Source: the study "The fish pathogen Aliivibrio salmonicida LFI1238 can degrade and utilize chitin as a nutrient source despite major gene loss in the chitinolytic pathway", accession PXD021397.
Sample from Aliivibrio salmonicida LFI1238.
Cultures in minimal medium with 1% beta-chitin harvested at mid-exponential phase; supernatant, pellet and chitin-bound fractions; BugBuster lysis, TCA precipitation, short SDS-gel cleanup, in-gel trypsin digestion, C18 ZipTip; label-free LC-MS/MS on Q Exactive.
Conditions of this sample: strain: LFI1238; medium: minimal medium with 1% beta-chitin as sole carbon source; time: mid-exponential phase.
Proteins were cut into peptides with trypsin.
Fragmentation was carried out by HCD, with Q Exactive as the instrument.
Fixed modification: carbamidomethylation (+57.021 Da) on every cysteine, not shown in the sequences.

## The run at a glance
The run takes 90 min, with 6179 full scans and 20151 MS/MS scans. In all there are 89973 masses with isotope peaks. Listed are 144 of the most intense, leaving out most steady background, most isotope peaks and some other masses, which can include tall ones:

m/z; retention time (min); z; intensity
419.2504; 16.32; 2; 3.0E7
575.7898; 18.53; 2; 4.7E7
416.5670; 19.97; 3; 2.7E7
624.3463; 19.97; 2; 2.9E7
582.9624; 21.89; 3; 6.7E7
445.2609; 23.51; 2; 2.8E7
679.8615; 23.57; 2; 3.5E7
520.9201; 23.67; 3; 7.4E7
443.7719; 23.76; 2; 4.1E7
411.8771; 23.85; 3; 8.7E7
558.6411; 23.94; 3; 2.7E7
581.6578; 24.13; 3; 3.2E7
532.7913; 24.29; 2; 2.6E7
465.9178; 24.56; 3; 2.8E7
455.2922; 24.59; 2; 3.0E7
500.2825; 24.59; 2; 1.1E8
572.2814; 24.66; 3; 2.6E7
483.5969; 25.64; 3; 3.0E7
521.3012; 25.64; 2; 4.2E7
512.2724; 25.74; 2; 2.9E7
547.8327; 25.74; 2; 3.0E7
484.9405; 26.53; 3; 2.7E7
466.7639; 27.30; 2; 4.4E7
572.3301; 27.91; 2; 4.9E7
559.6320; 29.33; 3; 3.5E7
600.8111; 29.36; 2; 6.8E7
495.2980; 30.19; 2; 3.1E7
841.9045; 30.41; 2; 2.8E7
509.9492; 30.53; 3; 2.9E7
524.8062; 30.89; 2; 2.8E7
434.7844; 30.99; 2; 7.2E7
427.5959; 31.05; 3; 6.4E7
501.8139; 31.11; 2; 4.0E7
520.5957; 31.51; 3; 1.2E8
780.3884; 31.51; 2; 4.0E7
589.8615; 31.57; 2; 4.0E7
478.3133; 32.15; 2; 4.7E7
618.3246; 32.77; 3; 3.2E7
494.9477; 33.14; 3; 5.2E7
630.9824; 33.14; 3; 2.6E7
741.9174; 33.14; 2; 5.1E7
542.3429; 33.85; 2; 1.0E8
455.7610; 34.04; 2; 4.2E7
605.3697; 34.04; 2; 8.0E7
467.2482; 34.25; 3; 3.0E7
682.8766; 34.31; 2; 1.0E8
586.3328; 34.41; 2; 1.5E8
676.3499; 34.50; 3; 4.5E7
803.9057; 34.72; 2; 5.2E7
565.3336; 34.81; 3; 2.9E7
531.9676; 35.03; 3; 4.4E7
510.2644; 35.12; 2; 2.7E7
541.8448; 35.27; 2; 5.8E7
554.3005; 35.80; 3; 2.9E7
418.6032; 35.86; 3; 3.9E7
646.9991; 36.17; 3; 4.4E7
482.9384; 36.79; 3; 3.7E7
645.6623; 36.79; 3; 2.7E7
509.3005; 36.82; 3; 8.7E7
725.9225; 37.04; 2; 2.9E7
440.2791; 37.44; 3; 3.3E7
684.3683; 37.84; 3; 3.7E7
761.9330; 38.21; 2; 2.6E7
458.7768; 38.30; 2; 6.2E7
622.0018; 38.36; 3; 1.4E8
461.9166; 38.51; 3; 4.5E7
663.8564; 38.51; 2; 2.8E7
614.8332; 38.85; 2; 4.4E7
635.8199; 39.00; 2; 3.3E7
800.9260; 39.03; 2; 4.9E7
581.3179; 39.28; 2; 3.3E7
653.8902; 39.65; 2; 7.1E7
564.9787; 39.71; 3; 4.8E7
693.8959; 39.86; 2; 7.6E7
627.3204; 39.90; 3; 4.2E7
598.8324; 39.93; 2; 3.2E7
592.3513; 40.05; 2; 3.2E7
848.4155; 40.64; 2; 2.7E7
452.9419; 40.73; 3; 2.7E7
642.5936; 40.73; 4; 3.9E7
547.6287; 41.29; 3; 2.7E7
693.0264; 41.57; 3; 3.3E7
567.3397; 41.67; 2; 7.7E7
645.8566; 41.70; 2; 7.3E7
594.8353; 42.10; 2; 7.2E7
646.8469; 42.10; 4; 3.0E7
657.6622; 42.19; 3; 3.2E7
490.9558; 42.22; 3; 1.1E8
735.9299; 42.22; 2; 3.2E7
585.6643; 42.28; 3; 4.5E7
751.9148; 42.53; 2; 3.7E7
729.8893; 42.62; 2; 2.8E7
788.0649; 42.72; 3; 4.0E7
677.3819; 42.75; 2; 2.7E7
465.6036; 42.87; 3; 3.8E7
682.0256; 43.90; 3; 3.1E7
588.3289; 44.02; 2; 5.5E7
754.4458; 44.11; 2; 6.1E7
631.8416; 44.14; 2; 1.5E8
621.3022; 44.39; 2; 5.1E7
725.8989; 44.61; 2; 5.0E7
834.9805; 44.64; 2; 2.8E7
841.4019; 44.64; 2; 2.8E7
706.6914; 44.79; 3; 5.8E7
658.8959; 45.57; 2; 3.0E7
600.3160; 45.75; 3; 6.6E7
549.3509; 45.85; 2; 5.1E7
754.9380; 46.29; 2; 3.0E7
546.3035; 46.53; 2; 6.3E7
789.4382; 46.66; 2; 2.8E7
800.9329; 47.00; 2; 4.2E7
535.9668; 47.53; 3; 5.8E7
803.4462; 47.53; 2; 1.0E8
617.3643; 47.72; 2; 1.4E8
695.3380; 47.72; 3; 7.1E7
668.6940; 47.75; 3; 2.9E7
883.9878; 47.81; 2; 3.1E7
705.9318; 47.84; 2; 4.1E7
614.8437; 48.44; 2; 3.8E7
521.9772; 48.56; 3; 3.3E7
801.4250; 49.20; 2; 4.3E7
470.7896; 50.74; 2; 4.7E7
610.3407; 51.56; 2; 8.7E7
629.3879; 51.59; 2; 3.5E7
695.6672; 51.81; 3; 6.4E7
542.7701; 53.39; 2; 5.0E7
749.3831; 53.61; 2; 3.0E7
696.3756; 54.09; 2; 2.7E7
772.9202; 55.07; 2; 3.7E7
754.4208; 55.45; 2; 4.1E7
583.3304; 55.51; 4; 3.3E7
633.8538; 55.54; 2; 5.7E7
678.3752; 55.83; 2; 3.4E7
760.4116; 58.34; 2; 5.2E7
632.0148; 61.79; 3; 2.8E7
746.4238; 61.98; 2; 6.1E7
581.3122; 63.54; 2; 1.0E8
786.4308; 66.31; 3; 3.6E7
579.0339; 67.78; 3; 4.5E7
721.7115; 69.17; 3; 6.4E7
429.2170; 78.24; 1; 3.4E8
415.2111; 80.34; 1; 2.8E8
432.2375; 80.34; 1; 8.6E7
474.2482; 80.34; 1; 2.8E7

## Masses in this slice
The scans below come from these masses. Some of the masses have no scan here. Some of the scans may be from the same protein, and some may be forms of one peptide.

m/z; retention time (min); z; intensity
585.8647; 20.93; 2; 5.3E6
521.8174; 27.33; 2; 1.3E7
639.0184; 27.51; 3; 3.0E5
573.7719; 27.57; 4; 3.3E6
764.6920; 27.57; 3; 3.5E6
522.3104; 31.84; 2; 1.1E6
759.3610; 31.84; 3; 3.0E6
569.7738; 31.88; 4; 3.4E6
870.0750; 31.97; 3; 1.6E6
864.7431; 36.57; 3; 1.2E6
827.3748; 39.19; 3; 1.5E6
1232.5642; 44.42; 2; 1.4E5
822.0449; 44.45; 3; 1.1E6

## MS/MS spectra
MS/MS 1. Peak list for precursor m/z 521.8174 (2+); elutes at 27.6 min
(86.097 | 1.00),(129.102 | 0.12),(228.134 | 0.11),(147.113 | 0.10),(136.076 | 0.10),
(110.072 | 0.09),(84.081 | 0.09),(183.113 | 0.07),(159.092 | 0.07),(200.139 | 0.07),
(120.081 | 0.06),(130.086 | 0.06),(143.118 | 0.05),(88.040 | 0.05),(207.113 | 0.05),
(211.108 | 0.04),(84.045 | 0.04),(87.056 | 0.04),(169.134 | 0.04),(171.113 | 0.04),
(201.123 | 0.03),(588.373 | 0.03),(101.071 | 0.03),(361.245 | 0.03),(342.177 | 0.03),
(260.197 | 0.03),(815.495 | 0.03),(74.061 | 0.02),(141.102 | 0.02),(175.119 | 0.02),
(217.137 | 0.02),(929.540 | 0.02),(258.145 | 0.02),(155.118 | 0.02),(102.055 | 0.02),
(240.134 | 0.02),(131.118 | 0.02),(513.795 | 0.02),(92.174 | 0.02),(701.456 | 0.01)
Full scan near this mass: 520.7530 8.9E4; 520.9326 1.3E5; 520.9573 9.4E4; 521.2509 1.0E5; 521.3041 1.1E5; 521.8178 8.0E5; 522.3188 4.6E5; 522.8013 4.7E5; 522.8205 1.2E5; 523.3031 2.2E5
Ions assigned: immonium L/I 86.097, y1-H2O 129.102, b2 228.134, y1 147.113, immonium K-NH3 84.081, a2 200.139, y1-NH3 130.086, b2-NH3 211.108, immonium N 87.056, y5 588.373, y3 361.245, b3 342.177, y2 260.197, y7 815.495, immonium T 74.061, y8 929.540, y6 701.456
Top hit: INNLNLTLK
Reliability: 0.99
Source protein: TonB-dependent iron-siderophore receptor (VSAL_I0137, B6EP95)

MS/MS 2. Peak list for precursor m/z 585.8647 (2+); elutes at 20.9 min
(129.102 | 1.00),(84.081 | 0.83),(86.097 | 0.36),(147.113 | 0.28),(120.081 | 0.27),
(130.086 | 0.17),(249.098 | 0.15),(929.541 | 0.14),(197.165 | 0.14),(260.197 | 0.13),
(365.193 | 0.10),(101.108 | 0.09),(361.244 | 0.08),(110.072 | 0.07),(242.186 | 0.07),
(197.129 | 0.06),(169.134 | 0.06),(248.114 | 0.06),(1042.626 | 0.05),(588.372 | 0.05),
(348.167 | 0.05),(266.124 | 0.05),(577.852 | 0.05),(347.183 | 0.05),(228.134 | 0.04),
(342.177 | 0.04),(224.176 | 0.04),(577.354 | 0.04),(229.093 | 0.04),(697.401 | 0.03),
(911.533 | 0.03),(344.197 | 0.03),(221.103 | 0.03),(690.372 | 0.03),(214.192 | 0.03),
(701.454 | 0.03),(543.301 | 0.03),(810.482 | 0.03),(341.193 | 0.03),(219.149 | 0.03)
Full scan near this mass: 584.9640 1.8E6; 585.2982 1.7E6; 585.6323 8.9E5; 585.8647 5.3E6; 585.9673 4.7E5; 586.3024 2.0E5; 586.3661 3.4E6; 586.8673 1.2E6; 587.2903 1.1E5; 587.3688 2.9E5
Relative to scan 1, the neutral mass is about 128.09 Da heavier. Shared peaks include scan 1's y1, y2, y3, y5, y6 and y8.
Ions assigned: y1-H2O 129.102, immonium K-NH3 84.081, immonium L/I 86.097, y1 147.113, y1-NH3 130.086, y8 929.541, y2 260.197, a1 101.108, y3 361.244, b2 242.186, y9 1042.626, y5 588.372, parent-NH3 2+ 13C 577.852, int(INN) 342.177, b2-H2O 224.176, parent-NH3 2+ 577.354, b6 697.401, b8 911.533, a2 214.192, y6 701.454, b7 810.482
Top hit: KINNLNLTLK
Reliability: 0.99
Source protein: TonB-dependent iron-siderophore receptor (VSAL_I0137, B6EP95)

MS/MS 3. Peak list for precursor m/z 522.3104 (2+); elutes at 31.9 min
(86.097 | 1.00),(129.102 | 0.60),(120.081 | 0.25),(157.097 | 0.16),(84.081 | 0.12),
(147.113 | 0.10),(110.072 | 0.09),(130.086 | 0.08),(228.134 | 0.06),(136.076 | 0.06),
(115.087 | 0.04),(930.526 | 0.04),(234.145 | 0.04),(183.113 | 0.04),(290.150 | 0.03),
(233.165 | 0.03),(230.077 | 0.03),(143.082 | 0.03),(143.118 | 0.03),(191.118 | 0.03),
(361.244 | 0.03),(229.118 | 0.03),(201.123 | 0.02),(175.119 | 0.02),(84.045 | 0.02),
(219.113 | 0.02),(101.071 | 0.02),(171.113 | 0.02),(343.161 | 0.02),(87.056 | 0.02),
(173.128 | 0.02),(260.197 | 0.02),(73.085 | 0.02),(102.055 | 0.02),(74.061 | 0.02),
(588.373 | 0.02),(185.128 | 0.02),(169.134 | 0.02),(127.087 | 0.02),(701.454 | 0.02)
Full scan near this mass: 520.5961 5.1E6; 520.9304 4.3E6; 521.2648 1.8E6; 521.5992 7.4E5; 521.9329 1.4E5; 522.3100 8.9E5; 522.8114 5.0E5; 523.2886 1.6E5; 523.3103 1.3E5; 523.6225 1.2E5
Compared with scan 1, the neutral mass is about 0.99 Da heavier. Shared peaks include that scan's b2, y1, y2, y3, y5 and y6. Shifted by that mass: that scan's b3 to 343.161, y8 to 930.526.
Ions assigned: immonium L/I 86.097, y1-H2O 129.102, immonium K-NH3 84.081, y1 147.113, y1-NH3 130.086, b2 228.134, y8 930.526, int(NN[Deamidated]) 230.077, y3 361.244, int(N[Deamidated]L) 229.118, int(N[Deamidated]L-CO) 201.123, b3 343.161, immonium N 87.056, y2 260.197, immonium T 74.061, y5 588.373, y6 701.454
Top hit: INN[Deamidated]LNLTLK
Reliability: 0.55
Runners-up: IN[Deamidated]NLNLTLK, 0.40
Same sequence; the site is what is uncertain.
Source protein: TonB-dependent iron-siderophore receptor (VSAL_I0137, B6EP95)

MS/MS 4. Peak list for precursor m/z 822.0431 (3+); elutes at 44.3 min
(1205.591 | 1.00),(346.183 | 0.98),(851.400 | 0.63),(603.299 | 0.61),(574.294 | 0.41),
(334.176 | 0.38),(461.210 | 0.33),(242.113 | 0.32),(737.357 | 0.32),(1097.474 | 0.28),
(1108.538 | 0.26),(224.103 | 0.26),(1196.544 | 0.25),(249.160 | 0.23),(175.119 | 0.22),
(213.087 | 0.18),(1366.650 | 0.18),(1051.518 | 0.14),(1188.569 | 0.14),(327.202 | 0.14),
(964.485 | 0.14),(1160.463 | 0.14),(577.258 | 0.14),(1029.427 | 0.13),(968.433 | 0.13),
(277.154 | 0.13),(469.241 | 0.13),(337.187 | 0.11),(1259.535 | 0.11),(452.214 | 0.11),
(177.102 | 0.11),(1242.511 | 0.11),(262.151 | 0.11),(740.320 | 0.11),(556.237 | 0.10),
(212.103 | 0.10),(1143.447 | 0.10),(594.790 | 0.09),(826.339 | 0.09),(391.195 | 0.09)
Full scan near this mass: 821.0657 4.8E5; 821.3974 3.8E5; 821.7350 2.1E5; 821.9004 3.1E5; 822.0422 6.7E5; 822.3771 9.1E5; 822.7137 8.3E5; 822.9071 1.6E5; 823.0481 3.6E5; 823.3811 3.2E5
Ions assigned: y11 1205.591, y3 346.183, y7 851.400, y11 2+ 603.299, y5 574.294, y4 461.210, int(PGS) 242.113, y6 737.357, y10 1108.538, int(PGS-H2O) 224.103, int(YI-CO) 249.160, y1 175.119, int(PD) 213.087, y9 1051.518, y11-NH3 1188.569, y8 964.485, b11 1160.463, b10 1029.427, int(YI) 277.154, int(PGSIN) 469.241, b12 1259.535, a2 177.102, b12-NH3 1242.511, int(PNTNE) 556.237, int(PN) 212.103, b11-NH3 1143.447, y11-NH3 2+ 594.790, b8-NH3 826.339, int(INY) 391.195
Top hit: GFPDPNTNEGMVPGSINYIDGNR
Reliability: 0.99
Source protein: TonB-dependent iron-siderophore receptor (VSAL_I0137, B6EP95)

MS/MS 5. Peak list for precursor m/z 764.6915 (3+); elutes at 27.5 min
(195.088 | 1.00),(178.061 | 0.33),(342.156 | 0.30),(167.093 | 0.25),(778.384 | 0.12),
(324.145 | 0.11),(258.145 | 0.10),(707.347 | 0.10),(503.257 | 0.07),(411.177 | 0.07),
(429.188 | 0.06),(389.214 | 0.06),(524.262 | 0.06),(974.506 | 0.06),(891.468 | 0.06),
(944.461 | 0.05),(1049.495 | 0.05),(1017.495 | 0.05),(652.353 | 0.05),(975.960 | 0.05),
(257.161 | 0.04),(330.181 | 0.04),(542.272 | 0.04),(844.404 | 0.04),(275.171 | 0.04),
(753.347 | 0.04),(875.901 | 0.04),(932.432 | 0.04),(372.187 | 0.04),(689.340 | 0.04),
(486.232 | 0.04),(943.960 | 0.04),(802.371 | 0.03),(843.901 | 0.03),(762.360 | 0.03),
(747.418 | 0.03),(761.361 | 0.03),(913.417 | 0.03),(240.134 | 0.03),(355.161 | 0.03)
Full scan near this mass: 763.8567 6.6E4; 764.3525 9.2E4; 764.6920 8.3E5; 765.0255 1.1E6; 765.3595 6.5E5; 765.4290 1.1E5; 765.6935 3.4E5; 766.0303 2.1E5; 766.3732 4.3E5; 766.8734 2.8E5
Ions assigned: b2 195.088, b3 342.156, a2 167.093, y7 778.384, b3-H2O 324.145, y2-NH3 258.145, y6 707.347, y4 503.257, b4-H2O 411.177, b4 429.188, y3 389.214, b5-H2O 524.262, y9-CH4SO 974.506, y8 891.468, y17-CH4SO 2+ 13C 944.461, y18 2+ 1049.495, y18-CH4SO 2+ 1017.495, y17 2+ 975.960, y2-H2O 257.161, b5 542.272, y15-CH4SO 2+ 13C 844.404, y2 275.171, y15 2+ 875.901, y3-NH3 372.187, b6 689.340, y4-NH3 486.232, y17-CH4SO 2+ 943.960, y14 2+ 802.371, y15-CH4SO 2+ 843.901, y7-NH3 761.361
Top hit: GHFSLFGQDHQM[Oxidation]IAGFNNQK
Reliability: 0.99
Source protein: TonB-dependent iron-siderophore receptor (VSAL_I0137, B6EP95)

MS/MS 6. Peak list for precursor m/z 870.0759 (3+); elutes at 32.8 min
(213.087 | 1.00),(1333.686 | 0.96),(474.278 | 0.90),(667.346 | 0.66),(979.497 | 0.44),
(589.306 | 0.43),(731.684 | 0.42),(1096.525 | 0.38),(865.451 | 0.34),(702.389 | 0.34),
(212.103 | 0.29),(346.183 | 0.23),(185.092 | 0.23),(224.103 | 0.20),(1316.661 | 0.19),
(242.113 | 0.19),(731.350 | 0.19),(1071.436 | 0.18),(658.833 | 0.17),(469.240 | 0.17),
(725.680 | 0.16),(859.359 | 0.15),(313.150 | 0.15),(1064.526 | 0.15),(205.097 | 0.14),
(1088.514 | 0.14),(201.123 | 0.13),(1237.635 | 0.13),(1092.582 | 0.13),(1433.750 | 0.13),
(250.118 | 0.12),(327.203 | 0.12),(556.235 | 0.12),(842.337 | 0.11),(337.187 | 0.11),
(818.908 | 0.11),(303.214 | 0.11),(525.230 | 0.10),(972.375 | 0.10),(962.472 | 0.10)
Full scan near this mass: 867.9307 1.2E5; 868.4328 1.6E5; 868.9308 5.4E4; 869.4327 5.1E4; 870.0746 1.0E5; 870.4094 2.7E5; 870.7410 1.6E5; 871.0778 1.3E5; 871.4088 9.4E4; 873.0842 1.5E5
Ions assigned: int(PD) 213.087, y12 1333.686, y4 474.278, y12 2+ 667.346, y8 979.497, y5 589.306, y20 2+ 1096.525, y7 865.451, y6 702.389, int(PN) 212.103, int(PD-CO) 185.092, int(PGS-H2O) 224.103, y12-NH3 1316.661, int(PGS) 242.113, y12-NH3 2+ 658.833, int(PGSIN) 469.240, int(PNT) 313.150, y20-CH4SO 2+ 1064.526, b2 205.097, int(SI) 201.123, y9 1092.582, int(PNTNE) 556.235, y15 2+ 818.908, y2 303.214, int(PDPNT) 525.230, y8-NH3 962.472
Top hit: GFPDPNTNEGM[Oxidation]VPGSINYIDGNRK
Reliability: 0.90
Source protein: TonB-dependent iron-siderophore receptor (VSAL_I0137, B6EP95)

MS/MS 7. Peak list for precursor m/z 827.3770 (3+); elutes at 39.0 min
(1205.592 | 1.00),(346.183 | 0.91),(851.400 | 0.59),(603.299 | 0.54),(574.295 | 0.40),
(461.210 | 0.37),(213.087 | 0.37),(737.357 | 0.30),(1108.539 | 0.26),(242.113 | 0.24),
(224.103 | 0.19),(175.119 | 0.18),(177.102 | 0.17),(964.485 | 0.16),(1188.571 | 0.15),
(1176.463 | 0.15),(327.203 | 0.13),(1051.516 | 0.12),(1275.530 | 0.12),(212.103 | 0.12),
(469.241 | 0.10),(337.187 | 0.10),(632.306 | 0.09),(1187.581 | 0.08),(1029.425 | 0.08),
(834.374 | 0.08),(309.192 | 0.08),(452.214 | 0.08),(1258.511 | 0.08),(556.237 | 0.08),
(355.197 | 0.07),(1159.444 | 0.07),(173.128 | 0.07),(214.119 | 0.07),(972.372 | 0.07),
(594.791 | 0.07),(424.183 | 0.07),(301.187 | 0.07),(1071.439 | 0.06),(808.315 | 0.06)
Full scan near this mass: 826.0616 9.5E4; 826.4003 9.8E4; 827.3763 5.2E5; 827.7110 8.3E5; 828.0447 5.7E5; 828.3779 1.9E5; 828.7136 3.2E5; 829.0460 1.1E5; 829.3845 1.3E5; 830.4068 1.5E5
Relative to scan 4, this peptide measures about 16.00 Da heavier. Recurring here: scan 4's y5, y6, y7, y8, y9, y10, y11 and y11 2+. Moved by the same mass: that scan's b11 to 1176.463, b12 to 1275.530.
Ions assigned: y11 1205.592, y3 346.183, y7 851.400, y11 2+ 603.299, y5 574.295, y4 461.210, int(PD) 213.087, y6 737.357, y10 1108.539, int(PGS) 242.113, int(PGS-H2O) 224.103, y1 175.119, a2 177.102, y8 964.485, y11-NH3 1188.571, b11 1176.463, y9 1051.516, b12 1275.530, int(PN) 212.103, int(PGSIN) 469.241, int(PGSINY) 632.306, y11-H2O 1187.581, b10 1029.425, y7-NH3 834.374, b12-NH3 1258.511, int(PNTNE) 556.237, int(PGSI) 355.197, b11-NH3 1159.444, y11-NH3 2+ 594.791, int(PDPN) 424.183
Top hit: GFPDPNTNEGM[Oxidation]VPGSINYIDGNR
Reliability: 0.99
Source protein: TonB-dependent iron-siderophore receptor (VSAL_I0137, B6EP95)

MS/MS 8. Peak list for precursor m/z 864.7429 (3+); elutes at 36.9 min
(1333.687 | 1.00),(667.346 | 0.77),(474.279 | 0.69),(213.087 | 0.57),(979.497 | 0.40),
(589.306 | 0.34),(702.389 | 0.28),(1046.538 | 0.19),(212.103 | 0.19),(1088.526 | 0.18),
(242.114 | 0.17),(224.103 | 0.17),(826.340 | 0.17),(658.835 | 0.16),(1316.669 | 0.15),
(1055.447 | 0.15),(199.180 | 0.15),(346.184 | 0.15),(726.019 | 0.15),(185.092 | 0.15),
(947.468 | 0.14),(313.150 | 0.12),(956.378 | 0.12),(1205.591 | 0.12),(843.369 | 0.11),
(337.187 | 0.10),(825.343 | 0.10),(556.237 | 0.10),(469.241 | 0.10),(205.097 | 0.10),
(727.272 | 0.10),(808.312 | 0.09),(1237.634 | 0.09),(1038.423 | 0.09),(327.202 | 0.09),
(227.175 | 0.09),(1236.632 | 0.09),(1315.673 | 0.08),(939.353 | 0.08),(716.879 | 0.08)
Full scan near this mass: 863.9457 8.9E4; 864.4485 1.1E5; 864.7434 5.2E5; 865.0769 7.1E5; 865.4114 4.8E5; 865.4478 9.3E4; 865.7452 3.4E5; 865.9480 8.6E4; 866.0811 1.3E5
Against scan 6, the neutral mass is about 16.00 Da lighter. Recurring here: that scan's b2, y4, y5, y6, y8, y12 and y12 2+. Moved by the same mass, divided by the ion's charge: scan 6's y20 2+ to 1088.526.
Ions assigned: y12 1333.687, y12 2+ 667.346, y4 474.279, int(PD) 213.087, y8 979.497, y5 589.306, y6 702.389, int(PN) 212.103, y20 2+ 1088.526, int(PGS) 242.114, int(PGS-H2O) 224.103, b8-NH3 826.340, y12-NH3 2+ 658.835, y12-NH3 1316.669, int(PD-CO) 185.092, int(PNT) 313.150, b8 843.369, int(PNTNE) 556.237, int(PGSIN) 469.241, b2 205.097, y11 13C 1237.634, y11 1236.632, y12-H2O 1315.673, y13 2+ 716.879
Top hit: GFPDPNTNEGMVPGSINYIDGNRK
Reliability: 0.90
Source protein: TonB-dependent iron-siderophore receptor (VSAL_I0137, B6EP95)

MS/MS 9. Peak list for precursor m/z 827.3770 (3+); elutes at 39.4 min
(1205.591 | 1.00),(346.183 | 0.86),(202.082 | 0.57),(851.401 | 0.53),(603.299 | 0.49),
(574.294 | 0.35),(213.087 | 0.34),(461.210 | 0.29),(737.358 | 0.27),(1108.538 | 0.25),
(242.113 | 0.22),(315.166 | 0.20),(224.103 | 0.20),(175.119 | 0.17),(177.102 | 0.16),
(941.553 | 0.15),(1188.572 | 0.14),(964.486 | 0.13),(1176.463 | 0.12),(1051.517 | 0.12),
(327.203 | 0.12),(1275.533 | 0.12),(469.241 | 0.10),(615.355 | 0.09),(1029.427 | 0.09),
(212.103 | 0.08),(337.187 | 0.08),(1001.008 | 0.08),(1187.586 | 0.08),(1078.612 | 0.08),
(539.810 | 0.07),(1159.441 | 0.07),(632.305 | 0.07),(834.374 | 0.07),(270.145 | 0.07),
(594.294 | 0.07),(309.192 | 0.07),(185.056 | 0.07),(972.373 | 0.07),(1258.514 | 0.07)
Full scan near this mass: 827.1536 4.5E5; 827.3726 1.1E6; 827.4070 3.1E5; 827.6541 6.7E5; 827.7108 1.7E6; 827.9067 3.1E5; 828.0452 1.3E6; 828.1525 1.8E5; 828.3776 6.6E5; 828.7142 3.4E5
Same precursor as scan 7 and at about the same time. Recurring here: scan 7's y5, y6, y7, y8, y9, y10, y11 and y11 2+.
Ions assigned: y11 1205.591, y3 346.183, y7 851.401, y11 2+ 603.299, y5 574.294, int(PD) 213.087, y4 461.210, y6 737.358, y10 1108.538, int(PGS) 242.113, int(SIN) 315.166, int(PGS-H2O) 224.103, y1 175.119, a2 177.102, y11-NH3 1188.572, y8 964.486, b11 1176.463, y9 1051.517, b12 1275.533, int(PGSIN) 469.241, b10 1029.427, int(PN) 212.103, y11-H2O 1187.586, b11-NH3 1159.441, int(PGSINY) 632.305, y7-NH3 834.374, y11-H2O 2+ 594.294, b12-NH3 1258.514
Top hit: GFPDPNTNEGM[Oxidation]VPGSINYIDGNR
Reliability: 0.99
Source protein: TonB-dependent iron-siderophore receptor (VSAL_I0137, B6EP95)

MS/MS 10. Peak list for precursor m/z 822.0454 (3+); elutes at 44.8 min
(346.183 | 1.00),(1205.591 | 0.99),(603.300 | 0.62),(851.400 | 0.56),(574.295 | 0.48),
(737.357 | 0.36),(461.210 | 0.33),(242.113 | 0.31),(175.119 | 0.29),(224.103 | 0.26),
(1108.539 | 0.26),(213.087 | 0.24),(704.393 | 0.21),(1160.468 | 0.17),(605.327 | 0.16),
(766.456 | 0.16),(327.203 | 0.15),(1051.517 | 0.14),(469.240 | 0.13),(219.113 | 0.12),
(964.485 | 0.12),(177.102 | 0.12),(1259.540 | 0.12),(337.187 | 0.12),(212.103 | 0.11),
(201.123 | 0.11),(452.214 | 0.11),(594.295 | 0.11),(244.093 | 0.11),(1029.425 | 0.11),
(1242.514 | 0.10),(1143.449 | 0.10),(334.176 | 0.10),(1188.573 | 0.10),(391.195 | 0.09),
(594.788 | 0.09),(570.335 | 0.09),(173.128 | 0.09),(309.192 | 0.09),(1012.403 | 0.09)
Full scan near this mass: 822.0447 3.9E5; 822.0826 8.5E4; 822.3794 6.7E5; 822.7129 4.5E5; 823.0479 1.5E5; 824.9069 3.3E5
Same precursor as scan 4 and at about the same time. The peaks in common include that scan's y5, y6, y7, y8, y9, y10, y11 and y11 2+.
Ions assigned: y3 346.183, y11 1205.591, y11 2+ 603.300, y7 851.400, y5 574.295, y6 737.357, y4 461.210, int(PGS) 242.113, y1 175.119, int(PGS-H2O) 224.103, y10 1108.539, int(PD) 213.087, b11 1160.468, y9 1051.517, int(PGSIN) 469.240, y8 964.485, a2 177.102, b12 1259.540, int(PN) 212.103, int(SI) 201.123, y11-H2O 2+ 594.295, int(NE) 244.093, b10 1029.425, b12-NH3 1242.514, b11-NH3 1143.449, y11-NH3 1188.573, int(INY) 391.195, y11-NH3 2+ 594.788, int(SI-CO) 173.128, b10-NH3 1012.403
Top hit: GFPDPNTNEGMVPGSINYIDGNR
Reliability: 0.99
Source protein: TonB-dependent iron-siderophore receptor (VSAL_I0137, B6EP95)

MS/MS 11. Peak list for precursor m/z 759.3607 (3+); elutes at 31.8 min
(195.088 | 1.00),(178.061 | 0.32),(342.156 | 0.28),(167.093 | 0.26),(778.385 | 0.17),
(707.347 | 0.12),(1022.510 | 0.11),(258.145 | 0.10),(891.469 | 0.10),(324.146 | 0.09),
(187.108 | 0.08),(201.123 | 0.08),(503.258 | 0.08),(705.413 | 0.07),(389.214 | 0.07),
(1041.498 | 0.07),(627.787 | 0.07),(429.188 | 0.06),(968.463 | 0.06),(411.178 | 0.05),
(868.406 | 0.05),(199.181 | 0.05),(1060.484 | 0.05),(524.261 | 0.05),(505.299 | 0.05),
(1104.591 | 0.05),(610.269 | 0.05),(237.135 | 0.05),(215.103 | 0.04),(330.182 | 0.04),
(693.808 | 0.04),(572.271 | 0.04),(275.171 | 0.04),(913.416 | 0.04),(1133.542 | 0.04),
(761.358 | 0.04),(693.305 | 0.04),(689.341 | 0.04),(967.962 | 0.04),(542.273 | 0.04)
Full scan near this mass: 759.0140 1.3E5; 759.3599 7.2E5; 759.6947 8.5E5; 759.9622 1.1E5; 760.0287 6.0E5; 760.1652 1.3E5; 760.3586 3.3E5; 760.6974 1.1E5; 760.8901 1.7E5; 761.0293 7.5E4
Against scan 5, this peptide measures about 15.99 Da lighter. Recurring here: that scan's b5, b6, y2, y3, y4, y6, y7 and y8. Shifted by that mass, divided by the ion's charge: scan 5's y17 2+ to 967.962, y18 2+ to 1041.498.
Ions assigned: b2 195.088, b3 342.156, a2 167.093, y7 778.385, y6 707.347, y9 1022.510, y2-NH3 258.145, y8 891.469, b3-H2O 324.146, int(SL) 201.123, y4 503.258, y3 389.214, y18 2+ 1041.498, b11 2+ 627.787, b4 429.188, y17 2+ 13C 968.463, b4-H2O 411.178, b5-H2O 524.261, b12 2+ 13C 693.808, y2 275.171, y10-NH3 1133.542, y7-NH3 761.358, b12 2+ 693.305, b6 689.341, y17 2+ 967.962, b5 542.273
Top hit: GHFSLFGQDHQMIAGFNNQK
Reliability: 0.99
Source protein: TonB-dependent iron-siderophore receptor (VSAL_I0137, B6EP95)

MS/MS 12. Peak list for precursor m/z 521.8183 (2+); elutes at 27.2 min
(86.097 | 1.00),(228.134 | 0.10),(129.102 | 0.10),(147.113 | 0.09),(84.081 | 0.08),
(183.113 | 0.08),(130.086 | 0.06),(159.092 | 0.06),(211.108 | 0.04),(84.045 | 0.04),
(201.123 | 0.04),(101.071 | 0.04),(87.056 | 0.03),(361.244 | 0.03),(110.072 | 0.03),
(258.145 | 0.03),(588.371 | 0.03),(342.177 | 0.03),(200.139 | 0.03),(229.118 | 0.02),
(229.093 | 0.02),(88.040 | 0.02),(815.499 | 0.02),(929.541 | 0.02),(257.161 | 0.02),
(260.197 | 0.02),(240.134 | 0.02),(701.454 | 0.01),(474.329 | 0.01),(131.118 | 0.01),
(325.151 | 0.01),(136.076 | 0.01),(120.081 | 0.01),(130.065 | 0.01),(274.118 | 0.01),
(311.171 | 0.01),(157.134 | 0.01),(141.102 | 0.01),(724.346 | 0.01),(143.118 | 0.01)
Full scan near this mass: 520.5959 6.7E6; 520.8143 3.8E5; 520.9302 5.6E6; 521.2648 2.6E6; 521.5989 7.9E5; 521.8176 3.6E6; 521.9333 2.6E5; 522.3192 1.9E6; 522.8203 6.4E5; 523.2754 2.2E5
The same precursor as scan 1 and at about the same time. The peaks in common include scan 1's b3, y1, y2, y3, y5, y6, y7 and y8.
Ions assigned: immonium L/I 86.097, b2 228.134, y1-H2O 129.102, y1 147.113, immonium K-NH3 84.081, y1-NH3 130.086, b2-NH3 211.108, immonium N 87.056, y3 361.244, y5 588.371, b3 342.177, a2 200.139, int(NN) 229.093, y7 815.499, y8 929.541, y2 260.197, y6 701.454, y4 474.329, b3-NH3 325.151
Top hit: INNLNLTLK
Reliability: 0.99
Source protein: TonB-dependent iron-siderophore receptor (VSAL_I0137, B6EP95)

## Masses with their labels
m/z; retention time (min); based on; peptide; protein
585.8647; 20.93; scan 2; KINNLNLTLK; TonB-dependent iron-siderophore receptor (B6EP95)
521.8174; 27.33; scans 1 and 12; INNLNLTLK; TonB-dependent iron-siderophore receptor (B6EP95)
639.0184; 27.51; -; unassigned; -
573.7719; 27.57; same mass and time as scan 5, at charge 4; GHFSLFGQDHQM[Oxidation]IAGFNNQK; TonB-dependent iron-siderophore receptor (B6EP95)
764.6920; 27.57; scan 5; GHFSLFGQDHQM[Oxidation]IAGFNNQK; TonB-dependent iron-siderophore receptor (B6EP95)
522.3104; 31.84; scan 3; INN[Deamidated]LNLTLK (site uncertain); TonB-dependent iron-siderophore receptor (B6EP95)
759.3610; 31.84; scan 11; GHFSLFGQDHQMIAGFNNQK; TonB-dependent iron-siderophore receptor (B6EP95)
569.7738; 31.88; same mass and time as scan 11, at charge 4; GHFSLFGQDHQMIAGFNNQK; TonB-dependent iron-siderophore receptor (B6EP95)
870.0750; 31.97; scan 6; GFPDPNTNEGM[Oxidation]VPGSINYIDGNRK; TonB-dependent iron-siderophore receptor (B6EP95)
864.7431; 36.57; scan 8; GFPDPNTNEGMVPGSINYIDGNRK; TonB-dependent iron-siderophore receptor (B6EP95)
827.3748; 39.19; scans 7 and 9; GFPDPNTNEGM[Oxidation]VPGSINYIDGNR; TonB-dependent iron-siderophore receptor (B6EP95)
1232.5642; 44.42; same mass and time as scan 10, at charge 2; GFPDPNTNEGMVPGSINYIDGNR; TonB-dependent iron-siderophore receptor (B6EP95)
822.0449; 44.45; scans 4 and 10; GFPDPNTNEGMVPGSINYIDGNR; TonB-dependent iron-siderophore receptor (B6EP95)

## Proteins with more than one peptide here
- Scans 1, 2, 3, 4, 5, 6, 7, 8, 9, 10, 11 and 12: 5 peptides of TonB-dependent iron-siderophore receptor (VSAL_I0137, B6EP95). These scans cover residues 337-389 of its 721 residues.